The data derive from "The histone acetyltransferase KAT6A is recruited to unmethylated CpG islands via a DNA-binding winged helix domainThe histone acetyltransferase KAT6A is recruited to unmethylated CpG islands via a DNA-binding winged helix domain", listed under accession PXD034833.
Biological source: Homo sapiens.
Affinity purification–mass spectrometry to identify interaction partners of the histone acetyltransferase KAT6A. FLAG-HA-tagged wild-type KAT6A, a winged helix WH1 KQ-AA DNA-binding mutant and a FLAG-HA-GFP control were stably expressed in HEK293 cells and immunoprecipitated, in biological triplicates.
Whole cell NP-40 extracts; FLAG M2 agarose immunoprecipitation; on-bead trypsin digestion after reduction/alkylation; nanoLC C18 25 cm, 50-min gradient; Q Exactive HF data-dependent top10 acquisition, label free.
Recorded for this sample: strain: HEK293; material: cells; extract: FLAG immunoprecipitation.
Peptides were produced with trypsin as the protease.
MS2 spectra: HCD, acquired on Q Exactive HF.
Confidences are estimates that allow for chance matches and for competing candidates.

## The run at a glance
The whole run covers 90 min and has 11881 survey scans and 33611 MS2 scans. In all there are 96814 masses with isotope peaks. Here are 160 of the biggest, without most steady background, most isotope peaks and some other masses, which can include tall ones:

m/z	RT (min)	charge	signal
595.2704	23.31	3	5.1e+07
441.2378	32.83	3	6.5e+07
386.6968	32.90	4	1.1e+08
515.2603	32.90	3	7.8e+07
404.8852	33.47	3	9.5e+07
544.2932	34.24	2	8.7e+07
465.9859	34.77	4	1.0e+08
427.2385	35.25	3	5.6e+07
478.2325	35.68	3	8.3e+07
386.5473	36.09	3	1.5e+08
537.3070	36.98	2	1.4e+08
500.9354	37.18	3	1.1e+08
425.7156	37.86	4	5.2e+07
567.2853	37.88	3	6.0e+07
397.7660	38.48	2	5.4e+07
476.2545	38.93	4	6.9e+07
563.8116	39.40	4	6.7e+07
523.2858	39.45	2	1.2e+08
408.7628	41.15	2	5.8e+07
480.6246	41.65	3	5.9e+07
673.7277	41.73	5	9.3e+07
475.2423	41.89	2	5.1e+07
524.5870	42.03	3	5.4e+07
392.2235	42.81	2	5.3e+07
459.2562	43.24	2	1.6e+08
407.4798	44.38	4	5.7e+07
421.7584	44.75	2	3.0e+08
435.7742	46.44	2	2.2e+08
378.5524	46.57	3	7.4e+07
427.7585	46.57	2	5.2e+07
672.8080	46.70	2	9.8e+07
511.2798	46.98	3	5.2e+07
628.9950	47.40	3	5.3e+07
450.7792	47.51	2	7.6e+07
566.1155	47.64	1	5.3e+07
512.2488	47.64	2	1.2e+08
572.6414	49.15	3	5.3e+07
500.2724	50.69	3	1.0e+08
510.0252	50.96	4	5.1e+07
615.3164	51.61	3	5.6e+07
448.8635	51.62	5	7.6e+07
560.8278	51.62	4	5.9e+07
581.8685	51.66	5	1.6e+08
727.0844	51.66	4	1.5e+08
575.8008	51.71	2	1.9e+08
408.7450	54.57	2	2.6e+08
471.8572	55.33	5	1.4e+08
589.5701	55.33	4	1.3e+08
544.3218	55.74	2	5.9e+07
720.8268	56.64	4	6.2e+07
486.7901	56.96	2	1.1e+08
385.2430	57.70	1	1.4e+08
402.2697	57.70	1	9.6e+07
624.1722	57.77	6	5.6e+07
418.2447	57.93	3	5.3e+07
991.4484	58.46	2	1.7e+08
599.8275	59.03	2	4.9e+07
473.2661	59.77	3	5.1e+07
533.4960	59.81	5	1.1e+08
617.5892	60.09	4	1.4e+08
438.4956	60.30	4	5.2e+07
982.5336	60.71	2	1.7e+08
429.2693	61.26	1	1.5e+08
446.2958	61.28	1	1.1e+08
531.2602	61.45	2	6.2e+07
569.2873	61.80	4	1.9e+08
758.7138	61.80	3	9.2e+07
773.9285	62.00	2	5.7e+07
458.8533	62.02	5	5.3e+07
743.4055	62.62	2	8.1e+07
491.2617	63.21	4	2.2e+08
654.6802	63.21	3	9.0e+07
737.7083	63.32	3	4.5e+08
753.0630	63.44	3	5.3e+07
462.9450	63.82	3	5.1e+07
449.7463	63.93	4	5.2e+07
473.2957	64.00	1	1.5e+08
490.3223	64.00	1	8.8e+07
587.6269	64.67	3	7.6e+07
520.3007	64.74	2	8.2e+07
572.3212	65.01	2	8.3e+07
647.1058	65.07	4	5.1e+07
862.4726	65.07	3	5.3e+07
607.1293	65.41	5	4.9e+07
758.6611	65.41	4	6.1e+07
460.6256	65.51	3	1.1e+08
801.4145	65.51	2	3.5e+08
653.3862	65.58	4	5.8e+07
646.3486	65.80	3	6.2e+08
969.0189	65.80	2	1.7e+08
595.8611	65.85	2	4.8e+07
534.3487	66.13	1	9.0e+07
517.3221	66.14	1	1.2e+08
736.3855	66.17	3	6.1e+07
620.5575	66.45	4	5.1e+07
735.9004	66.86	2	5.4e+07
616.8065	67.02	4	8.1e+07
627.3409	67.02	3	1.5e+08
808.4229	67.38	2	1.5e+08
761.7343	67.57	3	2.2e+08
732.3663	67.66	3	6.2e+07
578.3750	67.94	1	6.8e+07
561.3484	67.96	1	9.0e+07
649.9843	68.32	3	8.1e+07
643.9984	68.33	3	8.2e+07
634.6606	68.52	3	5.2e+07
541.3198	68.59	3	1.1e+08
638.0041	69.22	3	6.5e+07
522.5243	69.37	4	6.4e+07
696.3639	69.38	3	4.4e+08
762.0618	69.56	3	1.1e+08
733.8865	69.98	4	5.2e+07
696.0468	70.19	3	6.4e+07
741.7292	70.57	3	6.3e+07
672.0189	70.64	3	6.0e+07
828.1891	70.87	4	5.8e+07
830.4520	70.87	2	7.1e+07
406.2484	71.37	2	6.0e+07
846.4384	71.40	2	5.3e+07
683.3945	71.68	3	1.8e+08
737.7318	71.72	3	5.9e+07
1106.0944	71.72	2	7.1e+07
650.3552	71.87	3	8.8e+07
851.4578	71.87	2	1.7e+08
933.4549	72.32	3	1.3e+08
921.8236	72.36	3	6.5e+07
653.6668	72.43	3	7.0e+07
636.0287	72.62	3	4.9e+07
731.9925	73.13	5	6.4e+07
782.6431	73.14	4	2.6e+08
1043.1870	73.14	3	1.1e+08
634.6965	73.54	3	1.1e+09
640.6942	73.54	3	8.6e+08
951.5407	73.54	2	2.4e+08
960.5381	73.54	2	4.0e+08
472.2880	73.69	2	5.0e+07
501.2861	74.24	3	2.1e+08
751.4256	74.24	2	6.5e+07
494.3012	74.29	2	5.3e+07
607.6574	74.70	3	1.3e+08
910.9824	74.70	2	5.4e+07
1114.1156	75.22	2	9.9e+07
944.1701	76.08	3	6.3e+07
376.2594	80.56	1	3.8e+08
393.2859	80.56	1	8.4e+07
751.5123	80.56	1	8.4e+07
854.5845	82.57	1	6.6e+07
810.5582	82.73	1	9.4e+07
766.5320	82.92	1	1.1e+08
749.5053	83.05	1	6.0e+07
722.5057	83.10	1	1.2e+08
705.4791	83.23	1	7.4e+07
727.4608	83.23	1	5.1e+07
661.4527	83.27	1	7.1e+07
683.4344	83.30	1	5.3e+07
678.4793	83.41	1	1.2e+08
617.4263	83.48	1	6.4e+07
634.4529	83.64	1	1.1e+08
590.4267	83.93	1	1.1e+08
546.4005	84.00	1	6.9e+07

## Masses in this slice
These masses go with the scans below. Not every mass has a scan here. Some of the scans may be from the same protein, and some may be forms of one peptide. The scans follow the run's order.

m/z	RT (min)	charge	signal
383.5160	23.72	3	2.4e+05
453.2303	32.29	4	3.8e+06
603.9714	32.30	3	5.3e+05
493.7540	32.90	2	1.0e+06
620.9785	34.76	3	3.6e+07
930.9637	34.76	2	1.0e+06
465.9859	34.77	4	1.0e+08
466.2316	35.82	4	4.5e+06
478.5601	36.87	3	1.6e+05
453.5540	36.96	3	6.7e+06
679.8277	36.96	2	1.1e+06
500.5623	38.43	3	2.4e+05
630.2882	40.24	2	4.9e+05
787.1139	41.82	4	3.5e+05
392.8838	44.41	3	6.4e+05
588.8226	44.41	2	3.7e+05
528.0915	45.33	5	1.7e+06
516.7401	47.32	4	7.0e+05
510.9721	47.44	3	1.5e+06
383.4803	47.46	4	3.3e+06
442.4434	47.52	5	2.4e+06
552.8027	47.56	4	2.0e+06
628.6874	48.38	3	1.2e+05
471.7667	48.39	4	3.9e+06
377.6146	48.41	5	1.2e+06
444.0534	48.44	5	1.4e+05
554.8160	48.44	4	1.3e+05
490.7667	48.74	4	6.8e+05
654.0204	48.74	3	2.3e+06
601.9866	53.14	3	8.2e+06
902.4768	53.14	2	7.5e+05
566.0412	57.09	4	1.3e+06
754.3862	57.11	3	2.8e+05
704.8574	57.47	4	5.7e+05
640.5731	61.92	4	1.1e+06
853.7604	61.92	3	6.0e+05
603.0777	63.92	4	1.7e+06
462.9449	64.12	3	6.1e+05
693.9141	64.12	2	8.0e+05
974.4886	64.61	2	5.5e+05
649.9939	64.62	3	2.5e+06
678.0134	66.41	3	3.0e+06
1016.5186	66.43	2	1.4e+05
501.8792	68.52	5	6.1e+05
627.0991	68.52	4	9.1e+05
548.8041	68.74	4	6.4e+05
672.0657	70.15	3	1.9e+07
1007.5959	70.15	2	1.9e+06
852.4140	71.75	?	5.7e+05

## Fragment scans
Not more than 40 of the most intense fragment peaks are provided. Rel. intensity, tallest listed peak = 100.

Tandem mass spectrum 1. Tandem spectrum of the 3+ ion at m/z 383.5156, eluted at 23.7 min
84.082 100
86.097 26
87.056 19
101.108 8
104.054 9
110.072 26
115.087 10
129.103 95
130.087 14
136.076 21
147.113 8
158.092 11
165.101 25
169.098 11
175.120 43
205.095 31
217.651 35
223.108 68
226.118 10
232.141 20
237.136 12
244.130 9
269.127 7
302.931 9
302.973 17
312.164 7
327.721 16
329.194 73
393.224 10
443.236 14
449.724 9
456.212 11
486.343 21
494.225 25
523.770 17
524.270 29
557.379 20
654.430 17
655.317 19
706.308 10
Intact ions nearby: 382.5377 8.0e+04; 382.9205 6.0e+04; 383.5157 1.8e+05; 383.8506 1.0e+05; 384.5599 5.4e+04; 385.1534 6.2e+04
Hits:
#1 SYKDPDNPGR [secure]
Explained peaks: K-NH3 immonium = 84.082, N immonium = 87.056, K immonium = 101.108, Y immonium = 136.076, y1-NH3 = 158.092, y3 2+ = 165.101, y1 = 175.120, a2 = 223.108, y2 = 232.141, int NPG = 269.127, y3-NH3 = 312.164, y3 = 329.194, y4 = 443.236, y8 2+ = 449.724, int KDPD = 456.212, b4 = 494.225, y6 = 655.317, b6 = 706.308

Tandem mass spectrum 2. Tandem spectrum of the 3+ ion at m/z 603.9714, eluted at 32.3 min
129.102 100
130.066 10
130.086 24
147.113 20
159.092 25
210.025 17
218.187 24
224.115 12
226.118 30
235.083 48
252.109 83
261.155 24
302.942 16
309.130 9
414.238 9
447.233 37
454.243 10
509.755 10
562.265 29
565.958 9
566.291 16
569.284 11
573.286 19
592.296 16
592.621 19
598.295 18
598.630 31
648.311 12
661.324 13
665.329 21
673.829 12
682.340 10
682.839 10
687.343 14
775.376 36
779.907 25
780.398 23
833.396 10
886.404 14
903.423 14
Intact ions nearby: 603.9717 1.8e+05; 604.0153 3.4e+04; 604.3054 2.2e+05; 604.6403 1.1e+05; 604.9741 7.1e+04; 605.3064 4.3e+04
Hits:
#1 NHGKLDNKQNVDWNK [secure]
Explained peaks: y1-H2O = 129.102, y1-NH3 = 130.086, y1 = 147.113, W immonium = 159.092, a2 = 224.115, b2-NH3 = 235.083, b2 = 252.109, y2 = 261.155, b3 = 309.130, y3 = 447.233, b8 2+ = 454.243, b9-NH3 2+ = 509.755, y4 = 562.265, y14 3+ = 565.958, b10-H2O 2+ = 566.291, y9 2+ = 573.286, parent-NH3 3+ = 598.295, parent-NH3 3+ 13C = 598.630, b6-NH3 = 648.311, y5 = 661.324, b6 = 665.329, b12-NH3 2+ = 673.829, b12 2+ = 682.340, b12 2+ 13C = 682.839, y11 2+ = 687.343, y6 = 775.376, y13 2+ = 779.907, y7-NH3 = 886.404, y7 = 903.423

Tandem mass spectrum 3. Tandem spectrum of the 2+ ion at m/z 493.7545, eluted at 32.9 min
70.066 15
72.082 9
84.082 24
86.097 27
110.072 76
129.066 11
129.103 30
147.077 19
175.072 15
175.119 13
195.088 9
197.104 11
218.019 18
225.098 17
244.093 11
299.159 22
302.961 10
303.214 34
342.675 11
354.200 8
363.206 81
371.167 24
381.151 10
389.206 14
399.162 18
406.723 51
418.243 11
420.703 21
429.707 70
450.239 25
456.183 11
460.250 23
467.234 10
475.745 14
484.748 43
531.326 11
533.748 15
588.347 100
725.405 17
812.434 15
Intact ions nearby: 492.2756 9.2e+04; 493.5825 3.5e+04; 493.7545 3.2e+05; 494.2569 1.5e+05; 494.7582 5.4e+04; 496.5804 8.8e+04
Hits:
#1 SSSHGLDRK [secure]
Explained peaks: K-NH3 immonium = 84.082, L/I immonium = 86.097, H immonium = 110.072, y1-H2O = 129.103, a2 = 147.077, b2 = 175.072, int HG = 195.088, int SH-CO = 197.104, int SH = 225.098, b3-H2O = 244.093, y2 = 303.214, y6-H2O 2+ = 354.200, y6 2+ = 363.206, a4 = 371.167, b4-H2O = 381.151, b4 = 399.162, y7 2+ = 406.723, y3 = 418.243, b8 2+ = 420.703, y8 2+ = 450.239, b5 = 456.183, parent-H2O 2+ = 484.748, y4 = 531.326, y5 = 588.347, y6 = 725.405, y7 = 812.434

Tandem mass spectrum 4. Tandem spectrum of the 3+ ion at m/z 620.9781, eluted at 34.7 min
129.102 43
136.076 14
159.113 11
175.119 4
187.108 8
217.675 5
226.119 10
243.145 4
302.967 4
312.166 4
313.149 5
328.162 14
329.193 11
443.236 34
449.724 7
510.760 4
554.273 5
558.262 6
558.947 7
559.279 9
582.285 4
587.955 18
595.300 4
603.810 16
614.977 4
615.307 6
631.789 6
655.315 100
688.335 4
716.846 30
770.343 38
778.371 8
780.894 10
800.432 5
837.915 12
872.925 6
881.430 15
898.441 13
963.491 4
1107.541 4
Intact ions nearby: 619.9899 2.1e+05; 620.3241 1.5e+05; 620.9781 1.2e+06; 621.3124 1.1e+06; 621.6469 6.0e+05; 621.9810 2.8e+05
Compared with scan 1, this peptide measures about 712.39 Da heavier. Shared peaks include scan 1's y1, y3, y4, y6 and y8 2+.
Hits:
#1 VSNKGLNSYKDPDNPGR [secure]
Explained peaks: Y immonium = 136.076, a2 = 159.113, y1 = 175.119, b2 = 187.108, int NK = 243.145, y3-NH3 = 312.166, y6 2+ = 328.162, y3 = 329.193, y4 = 443.236, y8 2+ = 449.724, y5 = 558.262, y15 3+ = 558.947, y15 3+ 13C = 559.279, y16 3+ = 587.955, b11-NH3 2+ = 595.300, b11 2+ = 603.810, parent-H2O 3+ = 614.977, parent-NH3 3+ = 615.307, y11 2+ = 631.789, y6 = 655.315, y12 2+ = 688.335, y13 2+ = 716.846, y7 = 770.343, y14 2+ = 780.894, b8 = 800.432, y15 2+ = 837.915, y16-NH3 2+ = 872.925, y16 2+ = 881.430, y8 = 898.441, b9 = 963.491

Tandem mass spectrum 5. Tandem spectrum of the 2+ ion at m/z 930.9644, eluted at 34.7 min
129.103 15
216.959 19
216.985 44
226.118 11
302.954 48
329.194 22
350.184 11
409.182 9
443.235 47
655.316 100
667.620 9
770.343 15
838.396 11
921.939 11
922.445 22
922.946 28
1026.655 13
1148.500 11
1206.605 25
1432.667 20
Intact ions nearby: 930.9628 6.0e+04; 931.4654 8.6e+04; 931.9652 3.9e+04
The same neutral mass as scan 4, in a different charge state and at about the same time. Shared peaks include scan 4's y3, y4, y6 and y7.
Hits:
#1 VSNKGLNSYKDPDNPGR [probable]
Explained peaks: y3 = 329.194, y4 = 443.235, y6 = 655.316, y7 = 770.343, parent-NH3 2+ = 922.445, parent-NH3 2+ 13C = 922.946, b11 = 1206.605, y13 = 1432.667

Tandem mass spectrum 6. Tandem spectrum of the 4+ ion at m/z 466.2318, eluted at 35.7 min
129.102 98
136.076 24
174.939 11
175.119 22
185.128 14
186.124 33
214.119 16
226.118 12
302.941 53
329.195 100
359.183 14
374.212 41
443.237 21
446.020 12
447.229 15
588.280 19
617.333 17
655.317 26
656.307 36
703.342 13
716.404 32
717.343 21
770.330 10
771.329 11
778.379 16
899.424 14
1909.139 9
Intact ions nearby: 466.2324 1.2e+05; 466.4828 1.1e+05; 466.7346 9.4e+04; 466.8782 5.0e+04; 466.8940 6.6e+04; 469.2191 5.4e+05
Hits:
#1 VSNKGLNSYKDPDN(deam)PGR [outside chance]
Explained peaks: Y immonium = 136.076, y1 = 175.119, y3 = 329.195, y16 3+ = 588.280, y6 = 656.307, y13 2+ = 717.343, y7 = 771.329, y8 = 899.424

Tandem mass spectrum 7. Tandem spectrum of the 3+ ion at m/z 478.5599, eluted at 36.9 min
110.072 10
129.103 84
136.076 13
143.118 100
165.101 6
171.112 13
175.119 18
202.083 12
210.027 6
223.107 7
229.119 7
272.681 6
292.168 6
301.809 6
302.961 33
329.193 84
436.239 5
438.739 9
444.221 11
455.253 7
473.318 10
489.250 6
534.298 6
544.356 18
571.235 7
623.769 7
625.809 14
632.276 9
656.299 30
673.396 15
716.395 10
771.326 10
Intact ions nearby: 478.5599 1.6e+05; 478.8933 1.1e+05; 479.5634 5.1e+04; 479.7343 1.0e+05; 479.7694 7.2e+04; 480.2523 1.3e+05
Compared with scan 1, this peptide measures about 285.13 Da heavier. The peaks in common include that scan's y1, y3 and y3 2+.
Hits:
#1 GLNSYKDPDN(deam)PGR [secure]
Explained peaks: Y immonium = 136.076, a2 = 143.118, y3 2+ = 165.101, b2 = 171.112, y1 = 175.119, int NS = 202.083, int YK = 292.168, y3 = 329.193, y4 = 444.221, y11-NH3 2+ = 623.769, y11 2+ = 632.276, y6 = 656.299, y7 = 771.326

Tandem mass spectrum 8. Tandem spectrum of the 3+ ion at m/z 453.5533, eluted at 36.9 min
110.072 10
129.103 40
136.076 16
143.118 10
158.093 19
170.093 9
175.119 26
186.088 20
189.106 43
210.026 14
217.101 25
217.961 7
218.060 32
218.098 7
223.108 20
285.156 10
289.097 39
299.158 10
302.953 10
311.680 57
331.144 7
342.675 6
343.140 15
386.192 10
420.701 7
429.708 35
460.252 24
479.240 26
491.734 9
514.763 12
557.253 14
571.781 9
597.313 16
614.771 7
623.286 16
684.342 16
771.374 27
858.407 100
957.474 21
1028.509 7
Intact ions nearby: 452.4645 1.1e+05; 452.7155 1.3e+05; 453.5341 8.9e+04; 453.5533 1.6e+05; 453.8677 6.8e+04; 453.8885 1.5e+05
Hits:
#1 ICNAVSSSHGLDR [secure]
Explained peaks: H immonium = 110.072, y1-NH3 = 158.093, y1 = 175.119, int NA = 186.088, a2 = 189.106, b2 = 217.101, int CN = 218.060, int NAV = 285.156, int CNA = 289.097, y5 2+ = 299.158, b3 = 331.144, y6 2+ = 342.675, y7 2+ = 386.192, y8-H2O 2+ = 420.701, y8 2+ = 429.708, y4 = 460.252, y9 2+ = 479.240, y10 2+ = 514.763, y11 2+ = 571.781, y5 = 597.313, y12-NH3 2+ = 614.771, y12 2+ = 623.286, y6 = 684.342, y7 = 771.374, y8 = 858.407, y9 = 957.474, y10 = 1028.509

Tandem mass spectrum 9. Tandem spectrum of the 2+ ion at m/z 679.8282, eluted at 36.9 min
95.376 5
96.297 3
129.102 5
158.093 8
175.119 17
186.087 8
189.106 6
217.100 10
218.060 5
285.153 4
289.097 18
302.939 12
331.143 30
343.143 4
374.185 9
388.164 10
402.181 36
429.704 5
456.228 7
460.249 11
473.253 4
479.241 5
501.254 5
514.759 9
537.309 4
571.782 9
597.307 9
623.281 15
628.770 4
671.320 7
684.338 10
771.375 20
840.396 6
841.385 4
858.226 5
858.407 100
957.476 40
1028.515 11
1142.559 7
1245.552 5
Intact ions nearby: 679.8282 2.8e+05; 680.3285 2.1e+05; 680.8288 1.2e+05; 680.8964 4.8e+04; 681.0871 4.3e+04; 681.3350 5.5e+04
Same neutral mass as scan 8, at another charge and at about the same time. The peaks in common include scan 8's y8, y8 2+, y9, y9 2+, y10, y10 2+, y11 2+ and y12 2+.
Hits:
#1 ICNAVSSSHGLDR [secure]
Explained peaks: y1-NH3 = 158.093, y1 = 175.119, int NA = 186.087, a2 = 189.106, b2 = 217.100, int CN = 218.060, int NAV = 285.153, int CNA = 289.097, b3 = 331.143, a4 = 374.185, int CNAV = 388.164, b4 = 402.181, y8 2+ = 429.704, y4 = 460.249, a5 = 473.253, y9 2+ = 479.241, b5 = 501.254, y10 2+ = 514.759, y11 2+ = 571.782, y5 = 597.307, y12 2+ = 623.281, parent-NH3 2+ = 671.320, y6 = 684.338, y7 = 771.375, y8-H2O = 840.396, y8-NH3 = 841.385, y8 = 858.407, y9 = 957.476, y10 = 1028.515, y11 = 1142.559, y12 = 1245.552

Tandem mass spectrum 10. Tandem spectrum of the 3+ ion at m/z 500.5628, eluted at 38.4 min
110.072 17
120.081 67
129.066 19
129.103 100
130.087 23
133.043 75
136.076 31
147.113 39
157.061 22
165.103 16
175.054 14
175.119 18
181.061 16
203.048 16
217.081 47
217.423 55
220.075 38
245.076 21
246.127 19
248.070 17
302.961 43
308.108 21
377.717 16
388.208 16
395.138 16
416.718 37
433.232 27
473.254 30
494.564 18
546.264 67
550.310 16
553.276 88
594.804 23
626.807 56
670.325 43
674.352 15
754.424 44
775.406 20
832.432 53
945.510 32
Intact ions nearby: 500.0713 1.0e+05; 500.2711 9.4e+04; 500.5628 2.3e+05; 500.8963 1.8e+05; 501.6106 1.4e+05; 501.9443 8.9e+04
Hits:
#1 C(cam)SFC(cam)LGTKEQNR [secure]
Explained peaks: F immonium = 120.081, a1 = 133.043, y1 = 175.119, a2 = 220.075, b2 = 248.070, int FC(cam) = 308.108, y6 2+ = 388.208, b3 = 395.138, y7 2+ = 416.718, y8 2+ = 473.254, parent-H2O 3+ = 494.564, y4 = 546.264, y9 2+ = 553.276, y10 2+ = 626.807, y11 2+ = 670.325, y5 = 674.352, y6 = 775.406, y7 = 832.432, y8 = 945.510

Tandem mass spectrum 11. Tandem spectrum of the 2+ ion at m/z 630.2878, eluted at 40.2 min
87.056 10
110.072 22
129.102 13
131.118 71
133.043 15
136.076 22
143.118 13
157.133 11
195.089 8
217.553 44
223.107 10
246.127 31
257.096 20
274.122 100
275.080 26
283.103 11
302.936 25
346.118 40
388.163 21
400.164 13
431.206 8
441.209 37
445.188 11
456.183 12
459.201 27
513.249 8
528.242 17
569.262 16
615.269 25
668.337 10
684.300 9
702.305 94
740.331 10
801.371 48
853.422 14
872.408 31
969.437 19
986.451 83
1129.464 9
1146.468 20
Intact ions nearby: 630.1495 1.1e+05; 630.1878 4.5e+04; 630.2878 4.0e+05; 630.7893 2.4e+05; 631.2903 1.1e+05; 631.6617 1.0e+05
Hits:
#1 IC(cam)NAVSSSHGLD [secure]
Explained peaks: N immonium = 87.056, H immonium = 110.072, C(cam) immonium = 133.043, a2 = 246.127, b2 = 274.122, int C(cam)N = 275.080, int C(cam)NA = 346.118, b3 = 388.163, a4 = 431.206, y4 = 441.209, int C(cam)NAV = 445.188, b4 = 459.201, y5 = 528.242, y6 = 615.269, y7-H2O = 684.300, y7 = 702.305, y8 = 801.371, y9 = 872.408, y10 = 986.451, y11-NH3 = 1129.464

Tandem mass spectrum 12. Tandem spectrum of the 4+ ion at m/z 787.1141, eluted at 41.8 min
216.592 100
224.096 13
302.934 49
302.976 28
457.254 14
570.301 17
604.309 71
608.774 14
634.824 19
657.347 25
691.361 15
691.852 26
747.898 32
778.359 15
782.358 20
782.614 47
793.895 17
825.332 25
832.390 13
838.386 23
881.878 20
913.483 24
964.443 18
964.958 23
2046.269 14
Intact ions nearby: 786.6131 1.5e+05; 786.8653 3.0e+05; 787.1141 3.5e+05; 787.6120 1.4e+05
Hits:
#1 EQNREKKPEELISC(cam)ADC(cam)GNSGHPSC(cam)LK picked at isotope +2 [probable]
Explained peaks: b7 2+ = 457.254, b9 2+ = 570.301, y5 = 604.309, y11 2+ = 608.774, b10 2+ = 634.824, b11 2+ = 691.361, b12 2+ = 747.898, parent-NH3 4+ = 782.358, parent-NH3 4+ 13C = 782.614, y15 2+ = 825.332, y16 2+ = 881.878, b7 = 913.483

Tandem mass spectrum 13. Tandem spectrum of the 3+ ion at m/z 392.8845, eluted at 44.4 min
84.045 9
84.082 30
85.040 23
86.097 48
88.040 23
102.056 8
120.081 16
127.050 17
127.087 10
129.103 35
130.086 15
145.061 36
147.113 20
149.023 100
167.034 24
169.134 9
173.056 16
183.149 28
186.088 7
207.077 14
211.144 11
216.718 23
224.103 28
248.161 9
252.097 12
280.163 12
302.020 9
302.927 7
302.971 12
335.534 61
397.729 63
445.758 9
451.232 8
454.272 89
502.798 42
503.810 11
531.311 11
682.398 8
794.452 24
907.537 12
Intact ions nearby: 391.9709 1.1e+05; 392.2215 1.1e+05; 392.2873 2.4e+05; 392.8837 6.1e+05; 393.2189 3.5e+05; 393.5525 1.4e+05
Hits:
#1 DGPLYRLNTK [secure]
Explained peaks: K-NH3 immonium = 84.082, L/I immonium = 86.097, a1 = 88.040, y1-H2O = 129.103, y1-NH3 = 130.086, a2 = 145.061, y1 = 147.113, b2 = 173.056, int PL-CO = 183.149, int PL = 211.144, y2 = 248.161, b3-H2O = 252.097, y8 3+ = 335.534, y6 2+ = 397.729, y7-NH3 2+ = 445.758, y7 2+ = 454.272, y8 2+ = 502.798, y9 2+ = 531.311, y6 = 794.452, y7 = 907.537

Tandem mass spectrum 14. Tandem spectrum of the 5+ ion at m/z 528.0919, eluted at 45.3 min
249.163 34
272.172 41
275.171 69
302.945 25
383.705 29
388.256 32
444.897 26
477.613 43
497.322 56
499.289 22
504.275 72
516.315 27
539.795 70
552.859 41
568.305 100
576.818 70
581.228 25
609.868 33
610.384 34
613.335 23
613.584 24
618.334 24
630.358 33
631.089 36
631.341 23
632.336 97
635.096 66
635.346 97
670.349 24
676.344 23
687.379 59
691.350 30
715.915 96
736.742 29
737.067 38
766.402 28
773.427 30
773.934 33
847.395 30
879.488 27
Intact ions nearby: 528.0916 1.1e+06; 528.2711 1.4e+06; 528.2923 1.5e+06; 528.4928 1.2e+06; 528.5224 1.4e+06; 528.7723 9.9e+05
Hits:
#1 VSNKGLNSYKDPDNPGRIALPKPR [probable]
Explained peaks: y4 2+ = 249.163, y2 = 272.172, y13 3+ = 477.613, y4 = 497.322, y10 2+ = 552.859, y11 2+ = 609.868, b19 3+ = 676.344, y13 2+ = 715.915, y20 3+ = 736.742, y14 2+ = 773.427, y14 2+ 13C = 773.934

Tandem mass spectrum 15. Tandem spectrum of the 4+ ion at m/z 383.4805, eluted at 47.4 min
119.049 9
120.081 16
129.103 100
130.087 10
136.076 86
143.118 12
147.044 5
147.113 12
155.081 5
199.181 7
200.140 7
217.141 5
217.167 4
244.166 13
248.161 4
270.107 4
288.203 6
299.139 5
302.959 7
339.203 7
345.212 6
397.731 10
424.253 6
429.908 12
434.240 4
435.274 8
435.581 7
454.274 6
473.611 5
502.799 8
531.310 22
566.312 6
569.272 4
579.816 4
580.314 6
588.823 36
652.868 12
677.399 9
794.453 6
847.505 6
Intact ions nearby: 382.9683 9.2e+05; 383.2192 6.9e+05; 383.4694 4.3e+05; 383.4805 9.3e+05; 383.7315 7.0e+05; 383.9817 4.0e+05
Compared with scan 13, this peptide measures about 354.26 Da heavier. Recurring here: scan 13's y1, y2, y6, y6 2+, y7 2+, y8 2+ and y9 2+.
Hits:
#1 LLKDGPLYRLNTK [secure]
Explained peaks: y1-H2O = 129.103, y1-NH3 = 130.087, Y immonium = 136.076, y1 = 147.113, int GP = 155.081, a2 = 199.181, y2 = 248.161, int DGP = 270.107, y6 2+ = 397.731, y11 3+ = 435.581, y7 2+ = 454.274, y8 2+ = 502.799, y9 2+ = 531.310, y10-H2O 2+ = 579.816, y10-NH3 2+ = 580.314, y10 2+ = 588.823, y11 2+ = 652.868, y6 = 794.453

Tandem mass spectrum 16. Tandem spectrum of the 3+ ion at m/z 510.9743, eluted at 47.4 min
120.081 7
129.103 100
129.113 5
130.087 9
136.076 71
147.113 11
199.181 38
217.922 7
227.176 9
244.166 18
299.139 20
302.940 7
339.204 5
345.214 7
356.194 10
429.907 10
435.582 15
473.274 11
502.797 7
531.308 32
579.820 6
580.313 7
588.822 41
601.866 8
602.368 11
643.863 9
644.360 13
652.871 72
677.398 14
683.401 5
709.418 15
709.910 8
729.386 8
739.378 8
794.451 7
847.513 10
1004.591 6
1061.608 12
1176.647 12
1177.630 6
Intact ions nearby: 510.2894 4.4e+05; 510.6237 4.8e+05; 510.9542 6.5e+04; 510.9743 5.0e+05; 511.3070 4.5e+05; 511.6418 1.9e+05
Same neutral mass as scan 15, at another charge and at about the same time. Recurring here: that scan's y1, y6, y8 2+, y9 2+, y10 2+, y11 2+ and y11 3+.
Hits:
#1 LLKDGPLYRLNTK [secure]
Explained peaks: y1-H2O = 129.103, R immonium = 129.113, y1-NH3 = 130.087, Y immonium = 136.076, y1 = 147.113, a2 = 199.181, b2 = 227.176, y11 3+ = 435.582, y12 3+ = 473.274, y8 2+ = 502.797, y9 2+ = 531.308, y10-H2O 2+ = 579.820, y10-NH3 2+ = 580.313, y10 2+ = 588.822, y11-H2O 2+ = 643.863, y11-NH3 2+ = 644.360, y11 2+ = 652.871, y12 2+ = 709.418, y6 = 794.451, y8 = 1004.591, y9 = 1061.608, y10 = 1176.647

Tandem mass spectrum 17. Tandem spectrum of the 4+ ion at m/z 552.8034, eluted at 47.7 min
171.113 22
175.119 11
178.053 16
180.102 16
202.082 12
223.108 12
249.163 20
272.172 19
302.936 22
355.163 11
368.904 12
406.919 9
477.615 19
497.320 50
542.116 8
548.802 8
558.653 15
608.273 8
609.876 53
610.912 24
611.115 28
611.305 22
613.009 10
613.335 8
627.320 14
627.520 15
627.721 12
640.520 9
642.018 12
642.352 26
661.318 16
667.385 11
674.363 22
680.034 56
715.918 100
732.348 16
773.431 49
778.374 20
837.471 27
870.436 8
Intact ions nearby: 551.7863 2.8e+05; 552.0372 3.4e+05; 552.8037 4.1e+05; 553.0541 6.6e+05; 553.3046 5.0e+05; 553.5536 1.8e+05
Against scan 14, this peptide measures about 428.24 Da lighter. Shared peaks include that scan's y2, y4, y4 2+, y11 2+, y13 2+, y13 3+ and y14 2+.
Hits:
#1 GLNSYKDPDNPGRIALPKPR [secure]
Explained peaks: b2 = 171.113, y1 = 175.119, int NS = 202.082, y4 2+ = 249.163, y2 = 272.172, b4-NH3 = 355.163, y10 3+ = 368.904, y11 3+ = 406.919, y13 3+ = 477.615, y4 = 497.320, y15 3+ = 558.653, y11 2+ = 609.876, y16 3+ = 613.009, y17 3+ = 642.018, y17 3+ 13C = 642.352, y12 2+ = 667.385, y18 3+ = 680.034, y13 2+ = 715.918, y14 2+ = 773.431, b7 = 778.374, y15 2+ = 837.471

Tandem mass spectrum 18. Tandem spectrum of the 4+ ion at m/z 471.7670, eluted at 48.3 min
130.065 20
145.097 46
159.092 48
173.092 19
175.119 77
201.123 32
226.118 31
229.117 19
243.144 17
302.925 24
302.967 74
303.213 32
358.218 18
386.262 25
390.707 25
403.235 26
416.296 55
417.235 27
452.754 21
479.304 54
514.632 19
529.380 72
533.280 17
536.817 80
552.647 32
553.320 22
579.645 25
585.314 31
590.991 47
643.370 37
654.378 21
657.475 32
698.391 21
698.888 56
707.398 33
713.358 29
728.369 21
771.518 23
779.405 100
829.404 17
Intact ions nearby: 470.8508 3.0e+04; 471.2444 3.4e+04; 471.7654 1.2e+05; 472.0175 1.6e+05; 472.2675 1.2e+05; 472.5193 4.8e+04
Hits:
#1 LDNKQNVDWNKLIKR [secure]
Explained peaks: W immonium = 159.092, y1 = 175.119, a2 = 201.123, b2 = 229.117, int NK = 243.144, y2 = 303.213, y8 3+ = 358.218, y6 2+ = 386.262, y3 = 416.296, y7 2+ = 479.304, y12 3+ = 514.632, y4 = 529.380, y8 2+ = 536.817, y13 3+ = 552.647, y14 3+ = 590.991, y10 2+ = 643.370, y5 = 657.475, y11-H2O 2+ = 698.391, y11-NH3 2+ = 698.888, y11 2+ = 707.398, b6 = 713.358, y6 = 771.518

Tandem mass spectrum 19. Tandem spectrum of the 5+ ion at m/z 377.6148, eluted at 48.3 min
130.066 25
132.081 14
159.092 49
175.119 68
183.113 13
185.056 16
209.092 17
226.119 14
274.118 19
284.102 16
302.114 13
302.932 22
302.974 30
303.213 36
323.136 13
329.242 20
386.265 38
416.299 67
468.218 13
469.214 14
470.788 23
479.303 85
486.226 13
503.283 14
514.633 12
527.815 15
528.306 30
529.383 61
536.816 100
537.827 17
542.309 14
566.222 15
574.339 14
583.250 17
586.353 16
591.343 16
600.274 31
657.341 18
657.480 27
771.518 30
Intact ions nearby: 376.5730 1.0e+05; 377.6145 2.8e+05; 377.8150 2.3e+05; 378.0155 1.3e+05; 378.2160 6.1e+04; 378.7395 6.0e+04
The same neutral mass as scan 18, in a different charge state and at about the same time. Shared peaks include scan 18's y3, y4, y5, y6, y6 2+, y7 2+, y8 2+ and y12 3+.
Hits:
#1 LDNKQNVDWNKLIKR [secure]
Explained peaks: W immonium = 159.092, y1 = 175.119, int DW-CO = 274.118, int DW = 302.114, y2 = 303.213, y5 2+ = 329.242, y6 2+ = 386.265, y3 = 416.299, y7-NH3 2+ = 470.788, y7 2+ = 479.303, y12 3+ = 514.633, y8-H2O 2+ = 527.815, y8-NH3 2+ = 528.306, y4 = 529.383, y8 2+ = 536.816, int WNKL = 542.309, y9 2+ = 586.353, y5 = 657.480, y6 = 771.518

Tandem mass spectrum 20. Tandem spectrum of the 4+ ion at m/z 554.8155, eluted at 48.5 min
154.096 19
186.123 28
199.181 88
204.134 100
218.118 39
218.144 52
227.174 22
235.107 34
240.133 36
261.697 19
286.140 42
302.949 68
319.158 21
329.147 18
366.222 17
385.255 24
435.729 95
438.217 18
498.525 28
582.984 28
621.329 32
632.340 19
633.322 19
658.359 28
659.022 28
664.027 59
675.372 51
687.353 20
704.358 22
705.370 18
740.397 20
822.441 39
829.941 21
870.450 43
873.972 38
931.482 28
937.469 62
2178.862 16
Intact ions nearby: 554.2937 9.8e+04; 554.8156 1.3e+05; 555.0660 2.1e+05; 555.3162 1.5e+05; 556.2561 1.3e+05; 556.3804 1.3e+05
Against scan 16, the neutral mass is about 685.33 Da heavier. The peaks in common include scan 16's b2. Shifted by that mass, divided by the ion's charge: scan 16's y9 2+ to 873.972 (y16 2+ here), y10 2+ to 931.482 (y17 2+ here), y11 3+ to 664.027 (y18 3+ here).
Hits:
#1 LLKDGPLYRLNTKATNVDGK [probable]
Explained peaks: y2-H2O = 186.123, a2 = 199.181, y2 = 204.134, b2 = 227.174, y3 = 319.158, int NVD = 329.147, y16 3+ = 582.984, y17 3+ = 621.329, y6 = 633.322, y18 3+ = 664.027, y7 = 704.358, y13 2+ = 740.397, y16 2+ = 873.972, y17 2+ = 931.482

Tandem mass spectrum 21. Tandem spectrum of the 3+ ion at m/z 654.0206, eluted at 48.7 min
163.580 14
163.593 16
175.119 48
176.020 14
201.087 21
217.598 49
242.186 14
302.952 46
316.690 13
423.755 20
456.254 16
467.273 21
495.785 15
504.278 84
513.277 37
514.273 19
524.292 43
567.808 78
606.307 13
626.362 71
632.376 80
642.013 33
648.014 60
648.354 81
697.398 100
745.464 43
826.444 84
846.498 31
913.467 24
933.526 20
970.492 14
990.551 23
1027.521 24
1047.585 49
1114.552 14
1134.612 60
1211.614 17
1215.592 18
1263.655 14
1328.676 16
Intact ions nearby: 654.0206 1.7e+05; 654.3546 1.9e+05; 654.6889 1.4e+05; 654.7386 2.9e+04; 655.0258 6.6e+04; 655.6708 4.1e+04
Hits:
#1 RAVEGLAESGGSTLKSIER [secure]
Explained peaks: y1 = 175.119, int AE = 201.087, int LK = 242.186, y5 2+ = 316.690, y7 2+ = 423.755, b4 = 456.254, y8 2+ = 467.273, y9 2+ = 495.785, y4 = 504.278, b5 = 513.277, y10 2+ = 524.292, y11 2+ = 567.808, b6 = 626.362, y5 = 632.376, parent-H2O 3+ = 648.014, parent-NH3 3+ = 648.354, b7 = 697.398, y6 = 745.464, b8 = 826.444, y7 = 846.498, b9 = 913.467, y8 = 933.526, b10 = 970.492, y9 = 990.551, b11 = 1027.521, y10 = 1047.585, b12 = 1114.552, y11 = 1134.612, b13 = 1215.592, y12 = 1263.655, b14 = 1328.676

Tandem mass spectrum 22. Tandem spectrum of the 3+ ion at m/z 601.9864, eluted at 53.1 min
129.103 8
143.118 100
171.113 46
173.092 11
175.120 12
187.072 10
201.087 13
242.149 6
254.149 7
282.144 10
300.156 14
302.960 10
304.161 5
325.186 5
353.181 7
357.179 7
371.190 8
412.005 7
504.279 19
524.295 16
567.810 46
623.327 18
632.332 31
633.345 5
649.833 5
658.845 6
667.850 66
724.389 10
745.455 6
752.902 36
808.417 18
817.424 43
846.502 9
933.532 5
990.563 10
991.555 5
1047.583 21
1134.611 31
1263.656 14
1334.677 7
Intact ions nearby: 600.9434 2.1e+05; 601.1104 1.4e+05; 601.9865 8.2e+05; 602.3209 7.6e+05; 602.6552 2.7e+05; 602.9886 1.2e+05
Against scan 21, the neutral mass is about 156.10 Da lighter. The peaks in common include that scan's y7, y8, y9, y10, y10 2+, y11, y11 2+ and y12. Shifted by that mass: that scan's b4 to 300.156 (b3 here), b5 to 357.179 (b4 here).
Hits:
#1 AVEGLAESGGSTLKSIER [secure]
Explained peaks: a2 = 143.118, b2 = 171.113, int AE-CO = 173.092, y1 = 175.120, int EG = 187.072, int AE = 201.087, int GLA = 242.149, b3-H2O = 282.144, b3 = 300.156, y2 = 304.161, b4 = 357.179, int EGLA = 371.190, y4 = 504.279, y10 2+ = 524.295, y11 2+ = 567.810, y12-H2O 2+ = 623.327, y12 2+ = 632.332, y13-H2O 2+ = 658.845, y13 2+ = 667.850, y14 2+ = 724.389, y6 = 745.455, y15 2+ = 752.902, y16-H2O 2+ = 808.417, y16 2+ = 817.424, y7 = 846.502, y8 = 933.532, y9 = 990.563, y10 = 1047.583, y11 = 1134.611, y12 = 1263.656, y13 = 1334.677

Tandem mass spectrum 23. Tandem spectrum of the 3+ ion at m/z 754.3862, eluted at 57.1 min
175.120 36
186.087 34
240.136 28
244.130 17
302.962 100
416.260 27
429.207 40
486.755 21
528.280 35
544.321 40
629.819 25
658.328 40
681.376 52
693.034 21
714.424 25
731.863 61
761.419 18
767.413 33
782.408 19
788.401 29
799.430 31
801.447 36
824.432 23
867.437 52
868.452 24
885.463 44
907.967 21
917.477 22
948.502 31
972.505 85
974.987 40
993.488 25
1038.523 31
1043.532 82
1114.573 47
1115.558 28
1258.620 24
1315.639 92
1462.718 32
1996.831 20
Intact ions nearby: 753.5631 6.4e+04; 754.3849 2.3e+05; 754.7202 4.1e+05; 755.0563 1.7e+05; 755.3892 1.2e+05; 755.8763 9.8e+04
Hits:
#1 GQKDVSALFGGSAASGFHQQLR [secure]
Explained peaks: y1 = 175.120, b2 = 186.087, int KD = 244.130, y3 = 416.260, b4 = 429.207, y8 2+ = 486.755, b5 = 528.280, y4 = 544.321, y12 2+ = 629.819, y13 2+ = 658.328, y5 = 681.376, y14 2+ = 731.863, b8-NH3 = 782.408, y15 2+ = 788.401, b8 = 799.430, y17 2+ = 867.437, y7-NH3 = 868.452, y7 = 885.463, y18-H2O 2+ = 907.967, y8 = 972.505, y20 2+ = 1038.523, y9 = 1043.532, y10 = 1114.573, y12 = 1258.620, y13 = 1315.639, y14 = 1462.718

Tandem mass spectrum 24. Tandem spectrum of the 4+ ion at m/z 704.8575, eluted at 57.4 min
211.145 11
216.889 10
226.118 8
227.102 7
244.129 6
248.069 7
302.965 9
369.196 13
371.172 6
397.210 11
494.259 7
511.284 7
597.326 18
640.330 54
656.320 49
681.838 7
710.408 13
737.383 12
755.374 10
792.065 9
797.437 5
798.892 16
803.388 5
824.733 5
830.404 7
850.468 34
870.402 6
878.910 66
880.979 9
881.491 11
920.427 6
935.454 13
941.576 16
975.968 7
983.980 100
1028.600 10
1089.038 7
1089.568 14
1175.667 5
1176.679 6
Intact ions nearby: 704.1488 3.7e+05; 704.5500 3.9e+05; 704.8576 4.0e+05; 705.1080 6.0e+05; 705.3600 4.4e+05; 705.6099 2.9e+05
Hits:
#1 DKPVAEPIPIC(cam)SFC(cam)LGTKEQNREK [secure]
Explained peaks: int PI = 211.145, b2-H2O = 226.118, b2-NH3 = 227.102, b2 = 244.129, int C(cam)S = 248.069, b7 2+ = 369.196, int PIC(cam) = 371.172, int PVAE = 397.210, b5-NH3 = 494.259, b5 = 511.284, b6 = 640.330, y16 3+ = 656.320, y11 2+ = 681.838, b7 = 737.383, y12 2+ = 755.374, y13 2+ = 798.892, y6 = 803.388, b8 = 850.468, y14-NH3 2+ = 870.402, y14 2+ = 878.910, y15 2+ = 935.454, y16 2+ = 983.980, y18 2+ = 1089.038, y9 = 1089.568

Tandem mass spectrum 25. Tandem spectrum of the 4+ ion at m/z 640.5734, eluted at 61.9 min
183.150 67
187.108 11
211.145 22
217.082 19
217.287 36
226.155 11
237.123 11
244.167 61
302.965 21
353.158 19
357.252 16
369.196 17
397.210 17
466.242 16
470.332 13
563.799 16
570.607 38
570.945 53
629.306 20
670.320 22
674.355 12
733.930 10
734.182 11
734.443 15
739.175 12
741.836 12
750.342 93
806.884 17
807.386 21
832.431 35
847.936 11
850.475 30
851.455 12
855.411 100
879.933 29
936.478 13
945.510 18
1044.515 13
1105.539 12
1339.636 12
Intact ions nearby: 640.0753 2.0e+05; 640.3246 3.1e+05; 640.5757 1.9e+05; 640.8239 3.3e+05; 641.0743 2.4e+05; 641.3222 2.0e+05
Compared with scan 24, this peptide measures about 257.14 Da lighter. Recurring here: that scan's b7 2+ and b8. Moved by the same mass, divided by the ion's charge: that scan's y9 to 832.431 (y7 here), y13 2+ to 670.320 (y11 2+ here), y14 2+ to 750.342 (y12 2+ here), y15 2+ to 806.884 (y13 2+ here), y16 2+ to 855.411 (y14 2+ here).
Hits:
#1 DKPVAEPIPIC(cam)SFC(cam)LGTKEQNR [probable]
Explained peaks: int PI-CO = 183.150, int PI = 211.145, int KP = 226.155, b7 2+ = 369.196, int PVAE = 397.210, y14 3+ = 570.607, y14 3+ 13C = 570.945, y11 2+ = 670.320, y5 = 674.355, y12-NH3 2+ = 741.836, y12 2+ = 750.342, y13 2+ = 806.884, y13 2+ 13C = 807.386, y7 = 832.431, b8 = 850.475, y14 2+ = 855.411, y8 = 945.510, y9 = 1105.539, y11 = 1339.636

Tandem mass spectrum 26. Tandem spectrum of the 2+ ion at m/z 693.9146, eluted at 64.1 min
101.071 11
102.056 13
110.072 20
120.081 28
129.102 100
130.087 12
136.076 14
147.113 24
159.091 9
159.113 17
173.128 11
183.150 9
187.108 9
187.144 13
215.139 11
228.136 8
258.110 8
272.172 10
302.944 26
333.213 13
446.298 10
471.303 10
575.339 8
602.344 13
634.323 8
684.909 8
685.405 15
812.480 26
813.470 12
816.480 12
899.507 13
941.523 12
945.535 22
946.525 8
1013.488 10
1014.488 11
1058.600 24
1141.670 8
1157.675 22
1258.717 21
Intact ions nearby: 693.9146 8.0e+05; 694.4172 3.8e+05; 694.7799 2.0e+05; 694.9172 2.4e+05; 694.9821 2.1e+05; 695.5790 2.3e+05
Hits:
#1 KTVLEQLELSVK [secure]
Explained peaks: Q immonium = 101.071, E immonium = 102.056, y1-H2O = 129.102, y1-NH3 = 130.087, y1 = 147.113, y3 = 333.213, y4 = 446.298, y5 = 575.339, parent-H2O 2+ = 684.909, parent-NH3 2+ = 685.405, b7 = 812.480, y7 = 816.480, b8 = 941.523, y8 = 945.535, y9 = 1058.600, y10 = 1157.675, y11 = 1258.717

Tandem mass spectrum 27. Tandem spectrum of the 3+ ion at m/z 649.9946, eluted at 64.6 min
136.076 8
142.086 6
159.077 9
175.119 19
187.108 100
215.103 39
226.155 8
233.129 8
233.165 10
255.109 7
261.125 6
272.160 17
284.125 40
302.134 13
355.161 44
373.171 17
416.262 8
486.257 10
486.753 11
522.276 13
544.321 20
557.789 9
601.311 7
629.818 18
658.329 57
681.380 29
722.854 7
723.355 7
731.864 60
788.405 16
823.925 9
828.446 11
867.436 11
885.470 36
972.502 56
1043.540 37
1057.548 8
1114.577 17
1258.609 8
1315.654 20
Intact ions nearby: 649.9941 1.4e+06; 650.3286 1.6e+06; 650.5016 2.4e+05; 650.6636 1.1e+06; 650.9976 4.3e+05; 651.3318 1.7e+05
Compared with scan 23, the neutral mass is about 313.17 Da lighter. Shared peaks include scan 23's y9, y10, y12 2+, y13, y13 2+, y14 2+, y15 2+ and y17 2+. Moved by the same mass: scan 23's b5 to 215.103 (b2 here), b8 to 486.257 (b5 here).
Hits:
#1 DVSALFGGSAASGFHQQLR [secure]
Explained peaks: int SA = 159.077, y1 = 175.119, a2 = 187.108, b2 = 215.103, int SAL = 272.160, b3-H2O = 284.125, b3 = 302.134, b4-H2O = 355.161, b4 = 373.171, y3 = 416.262, b5 = 486.257, y8 2+ = 486.753, y9 2+ = 522.276, y4 = 544.321, y10 2+ = 557.789, y11 2+ = 601.311, y12 2+ = 629.818, y13 2+ = 658.329, y5 = 681.380, y14-H2O 2+ = 722.854, y14-NH3 2+ = 723.355, y14 2+ = 731.864, y15 2+ = 788.405, y16 2+ = 823.925, y6 = 828.446, y17 2+ = 867.436, y7 = 885.470, y8 = 972.502, y9 = 1043.540, y10 = 1114.577, y13 = 1315.654

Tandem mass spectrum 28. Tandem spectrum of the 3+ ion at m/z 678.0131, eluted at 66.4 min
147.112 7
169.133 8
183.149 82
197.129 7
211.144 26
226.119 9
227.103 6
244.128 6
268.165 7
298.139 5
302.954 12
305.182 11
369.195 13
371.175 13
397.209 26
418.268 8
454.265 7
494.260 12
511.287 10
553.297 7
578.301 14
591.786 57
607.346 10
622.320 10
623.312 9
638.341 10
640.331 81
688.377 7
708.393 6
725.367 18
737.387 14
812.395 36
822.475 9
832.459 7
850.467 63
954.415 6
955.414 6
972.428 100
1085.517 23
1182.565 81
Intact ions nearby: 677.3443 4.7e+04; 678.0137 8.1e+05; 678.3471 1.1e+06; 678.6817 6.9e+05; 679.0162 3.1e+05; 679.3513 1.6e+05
Against scan 25, this peptide measures about 527.25 Da lighter. The peaks in common include scan 25's b7 2+ and b8. Shifted by that mass: scan 25's y5 to 147.112 (y1 here), y7 to 305.182 (y3 here), y8 to 418.268 (y4 here), y9 to 578.301 (y5 here), y11 to 812.395 (y7 here).
Hits:
#1 DKPVAEPIPIC(cam)SFC(cam)LGTK [secure]
Explained peaks: y1 = 147.112, int PV-CO = 169.133, int PI-CO = 183.149, int PV = 197.129, int PI = 211.144, b2-H2O = 226.119, b2-NH3 = 227.103, b2 = 244.128, int PVA = 268.165, int AEP = 298.139, y3 = 305.182, b7 2+ = 369.195, int PIC(cam) = 371.175, int PVAE = 397.209, y4 = 418.268, b5-NH3 = 494.260, b5 = 511.287, y5 = 578.301, y10 2+ = 591.786, int PVAEPI = 607.346, b6-H2O = 622.320, b6-NH3 = 623.312, b6 = 640.331, y6 = 725.367, b7 = 737.387, y7 = 812.395, a8 = 822.475, b8-H2O = 832.459, b8 = 850.467, y8-H2O = 954.415, y8-H2O 13C = 955.414, y8 = 972.428, y9 = 1085.517, y10 = 1182.565

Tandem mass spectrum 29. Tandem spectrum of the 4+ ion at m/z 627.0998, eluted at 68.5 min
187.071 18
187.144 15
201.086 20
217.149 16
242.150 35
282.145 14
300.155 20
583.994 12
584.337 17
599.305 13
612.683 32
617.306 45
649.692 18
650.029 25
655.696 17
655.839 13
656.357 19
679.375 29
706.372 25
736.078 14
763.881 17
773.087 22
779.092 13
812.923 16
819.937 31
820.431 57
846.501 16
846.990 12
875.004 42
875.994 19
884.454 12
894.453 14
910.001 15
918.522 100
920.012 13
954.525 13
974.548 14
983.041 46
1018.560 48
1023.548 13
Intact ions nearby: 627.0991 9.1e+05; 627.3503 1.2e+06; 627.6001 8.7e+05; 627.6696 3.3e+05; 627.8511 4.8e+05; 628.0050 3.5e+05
Compared with scan 22, the neutral mass is about 701.43 Da heavier. Recurring here: that scan's b3. Moved by the same mass, divided by the ion's charge: scan 22's y10 2+ to 875.004 (y16 2+ here), y11 2+ to 918.522 (y17 2+ here), y12 2+ to 983.041 (y18 2+ here), y13 2+ to 1018.560 (y19 2+ here).
Hits:
#1 AVEGLAESGGSTLKSIERFLKGQK [probable]
Explained peaks: int EG = 187.071, int AE = 201.086, int GLA = 242.150, b3-H2O = 282.145, b3 = 300.155, y17 3+ = 612.683, y18 3+ = 655.696, y19 3+ = 679.375, y21 3+ = 736.078, y22 3+ = 779.092, y15 2+ = 846.501, y16 2+ = 875.004, y17-NH3 2+ = 910.001, y17 2+ = 918.522, y18 2+ = 983.041, y19 2+ = 1018.560, b20 2+ = 1023.548

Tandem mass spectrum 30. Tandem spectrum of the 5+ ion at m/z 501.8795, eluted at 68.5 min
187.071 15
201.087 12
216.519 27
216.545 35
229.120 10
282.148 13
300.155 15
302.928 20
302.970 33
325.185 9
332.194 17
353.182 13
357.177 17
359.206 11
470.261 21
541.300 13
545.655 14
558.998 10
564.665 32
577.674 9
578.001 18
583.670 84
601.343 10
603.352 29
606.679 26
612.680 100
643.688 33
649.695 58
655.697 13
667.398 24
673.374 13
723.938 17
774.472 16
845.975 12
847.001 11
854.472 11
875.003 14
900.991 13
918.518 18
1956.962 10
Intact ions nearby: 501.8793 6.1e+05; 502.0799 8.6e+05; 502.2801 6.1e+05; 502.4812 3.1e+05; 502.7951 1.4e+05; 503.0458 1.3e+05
The same neutral mass as scan 29, at another charge and at about the same time. Shared peaks include that scan's b3, y16 2+, y17 2+, y17 3+ and y18 3+.
Hits:
#1 AVEGLAESGGSTLKSIERFLKGQK [secure]
Explained peaks: int EG = 187.071, int AE = 201.087, int VE = 229.120, b3-H2O = 282.148, b3 = 300.155, y3 = 332.194, b4 = 357.177, b5 = 470.261, b6 = 541.300, y14 3+ = 545.655, y15 3+ = 564.665, y16 3+ = 583.670, y10 2+ = 603.352, y17 3+ = 612.680, y18 3+ = 655.697, y11 2+ = 667.398, y12 2+ = 723.938, y13 2+ = 774.472, y16 2+ = 875.003, y17 2+ = 918.518

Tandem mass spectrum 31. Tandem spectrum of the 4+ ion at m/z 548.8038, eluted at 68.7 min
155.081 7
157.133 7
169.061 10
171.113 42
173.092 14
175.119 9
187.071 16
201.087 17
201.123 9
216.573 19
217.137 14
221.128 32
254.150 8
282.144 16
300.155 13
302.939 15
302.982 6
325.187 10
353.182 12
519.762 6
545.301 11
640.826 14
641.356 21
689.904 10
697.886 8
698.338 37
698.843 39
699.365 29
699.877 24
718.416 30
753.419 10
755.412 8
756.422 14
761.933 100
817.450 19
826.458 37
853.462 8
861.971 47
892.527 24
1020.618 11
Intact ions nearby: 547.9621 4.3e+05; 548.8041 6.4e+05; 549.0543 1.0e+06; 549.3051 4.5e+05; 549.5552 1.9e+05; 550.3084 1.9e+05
Against scan 30, this peptide measures about 313.18 Da lighter. The peaks in common include that scan's b3. Moved by the same mass, divided by the ion's charge: scan 30's y16 2+ to 718.416 (y13 2+ here), y17 2+ to 761.933 (y14 2+ here).
Hits:
#1 AVEGLAESGGSTLKSIERFLK [probable]
Explained peaks: int EG-H2O = 169.061, b2 = 171.113, int AE-CO = 173.092, int EG = 187.071, int AE = 201.087, int SI = 201.123, b3-H2O = 282.144, b3 = 300.155, y12 2+ = 689.904, y13 2+ = 718.416, y14-NH3 2+ = 753.419, y14 2+ = 761.933, y15-H2O 2+ = 817.450, y15 2+ = 826.458, y16-NH3 2+ = 853.462, y16 2+ = 861.971, y7 = 892.527, y8 = 1020.618

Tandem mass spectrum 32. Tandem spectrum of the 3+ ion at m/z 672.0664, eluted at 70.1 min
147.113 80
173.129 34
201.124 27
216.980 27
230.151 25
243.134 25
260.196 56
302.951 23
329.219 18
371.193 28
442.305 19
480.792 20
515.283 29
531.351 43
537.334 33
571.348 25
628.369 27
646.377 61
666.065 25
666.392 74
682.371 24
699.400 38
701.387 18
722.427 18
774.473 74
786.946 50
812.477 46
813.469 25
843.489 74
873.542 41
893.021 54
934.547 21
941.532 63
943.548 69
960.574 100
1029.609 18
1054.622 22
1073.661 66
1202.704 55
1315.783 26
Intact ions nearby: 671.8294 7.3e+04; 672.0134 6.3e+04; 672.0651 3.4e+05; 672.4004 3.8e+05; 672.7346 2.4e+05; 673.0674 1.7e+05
Relative to scan 26, the neutral mass is about 627.36 Da heavier. Shared peaks include that scan's b8 and y1. Shifted by that mass: scan 26's y3 to 960.574 (y9 here), y4 to 1073.661 (y10 here), y5 to 1202.704 (y11 here).
Hits:
#1 KTVLEQLELSVKDGTILK [secure]
Explained peaks: y1 = 147.113, int TV-CO = 173.129, int TV = 201.124, b2 = 230.151, int LE = 243.134, y2 = 260.196, b3 = 329.219, int LEQ = 371.193, b4 = 442.305, y9 2+ = 480.792, y5 = 531.351, y10 2+ = 537.334, b5 = 571.348, y6-H2O = 628.369, y6 = 646.377, parent-H2O 3+ = 666.065, parent-NH3 3+ = 666.392, b6-NH3 = 682.371, b6 = 699.400, y13 2+ = 722.427, y7 = 774.473, y14 2+ = 786.946, y15 2+ = 843.489, y8 = 873.542, y16 2+ = 893.021, b17 2+ = 934.547, b8 = 941.532, y17 2+ = 943.548, y9 = 960.574, b9 = 1054.622, y10 = 1073.661, y11 = 1202.704, y12 = 1315.783

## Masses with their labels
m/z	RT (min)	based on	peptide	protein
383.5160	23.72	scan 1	SYKDPDNPGR	KAT6A (or a close relative)
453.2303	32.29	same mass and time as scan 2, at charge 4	NHGKLDNKQNVDWNK	KAT6A
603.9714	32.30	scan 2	NHGKLDNKQNVDWNK	KAT6A
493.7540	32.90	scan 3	SSSHGLDRK	KAT6A
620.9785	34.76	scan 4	VSNKGLNSYKDPDNPGR	KAT6A
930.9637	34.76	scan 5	VSNKGLNSYKDPDNPGR	KAT6A
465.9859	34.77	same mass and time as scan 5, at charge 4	VSNKGLNSYKDPDNPGR	KAT6A
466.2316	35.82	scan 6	VSNKGLNSYKDPDN(deam)PGR (only a guess)	KAT6A, if the peptide is right
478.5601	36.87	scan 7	GLNSYKDPDN(deam)PGR	KAT6A
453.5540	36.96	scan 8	ICNAVSSSHGLDR	KAT6A
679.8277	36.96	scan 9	ICNAVSSSHGLDR	KAT6A
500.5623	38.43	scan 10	C(cam)SFC(cam)LGTKEQNR	KAT6A
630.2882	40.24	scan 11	IC(cam)NAVSSSHGLD	KAT6A
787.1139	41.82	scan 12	EQNREKKPEELISC(cam)ADC(cam)GNSGHPSC(cam)LK picked at isotope +2	KAT6A
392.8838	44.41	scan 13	DGPLYRLNTK	KAT6A
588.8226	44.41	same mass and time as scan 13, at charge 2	DGPLYRLNTK	KAT6A
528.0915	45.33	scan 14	VSNKGLNSYKDPDNPGRIALPKPR	KAT6A
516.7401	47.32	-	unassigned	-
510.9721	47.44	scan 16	LLKDGPLYRLNTK	KAT6A
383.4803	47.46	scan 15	LLKDGPLYRLNTK	KAT6A
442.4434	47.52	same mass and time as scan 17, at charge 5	GLNSYKDPDNPGRIALPKPR	KAT6A
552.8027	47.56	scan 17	GLNSYKDPDNPGRIALPKPR	KAT6A
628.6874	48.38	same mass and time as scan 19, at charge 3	LDNKQNVDWNKLIKR	KAT6A
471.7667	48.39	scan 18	LDNKQNVDWNKLIKR	KAT6A
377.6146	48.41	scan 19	LDNKQNVDWNKLIKR	KAT6A
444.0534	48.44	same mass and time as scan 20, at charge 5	LLKDGPLYRLNTKATNVDGK	KAT6A
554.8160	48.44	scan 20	LLKDGPLYRLNTKATNVDGK	KAT6A
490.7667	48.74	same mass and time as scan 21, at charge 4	RAVEGLAESGGSTLKSIER	KAT6A
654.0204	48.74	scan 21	RAVEGLAESGGSTLKSIER	KAT6A
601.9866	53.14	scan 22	AVEGLAESGGSTLKSIER	KAT6A
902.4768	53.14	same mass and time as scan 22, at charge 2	AVEGLAESGGSTLKSIER	KAT6A
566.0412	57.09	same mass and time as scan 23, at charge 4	GQKDVSALFGGSAASGFHQQLR	KAT6A
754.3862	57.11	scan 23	GQKDVSALFGGSAASGFHQQLR	KAT6A
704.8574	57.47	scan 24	DKPVAEPIPIC(cam)SFC(cam)LGTKEQNREK	KAT6A
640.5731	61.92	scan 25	DKPVAEPIPIC(cam)SFC(cam)LGTKEQNR	KAT6A
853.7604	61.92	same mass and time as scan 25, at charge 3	DKPVAEPIPIC(cam)SFC(cam)LGTKEQNR	KAT6A
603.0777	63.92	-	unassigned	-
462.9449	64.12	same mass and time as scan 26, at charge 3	KTVLEQLELSVK	KAT6A
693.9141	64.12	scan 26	KTVLEQLELSVK	KAT6A
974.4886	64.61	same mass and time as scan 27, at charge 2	DVSALFGGSAASGFHQQLR	KAT6A
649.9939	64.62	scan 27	DVSALFGGSAASGFHQQLR	KAT6A
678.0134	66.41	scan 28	DKPVAEPIPIC(cam)SFC(cam)LGTK	KAT6A
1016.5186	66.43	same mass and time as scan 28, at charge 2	DKPVAEPIPIC(cam)SFC(cam)LGTK	KAT6A
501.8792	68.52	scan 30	AVEGLAESGGSTLKSIERFLKGQK	KAT6A
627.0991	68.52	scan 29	AVEGLAESGGSTLKSIERFLKGQK	KAT6A
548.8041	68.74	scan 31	AVEGLAESGGSTLKSIERFLK	KAT6A
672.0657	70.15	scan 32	KTVLEQLELSVKDGTILK	KAT6A
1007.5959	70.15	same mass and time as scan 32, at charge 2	KTVLEQLELSVKDGTILK	KAT6A
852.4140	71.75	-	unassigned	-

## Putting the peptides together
- Scans 1, 2, 3, 4, 5, 7, 8, 9, 10, 11, 12, 13, 14, 15, 16, 17, 18, 19, 20, 21, 22, 23, 24, 25, 26, 27, 28, 29, 30, 31 and 32: 26 peptides of Histone acetyltransferase KAT6A (KAT6A, Q92794). These scans cover residues 32-148, 160-179 and 199-243 of its 2004 residues. 1 of the peptides could also come from a close relative. Scan 6 may belong here too.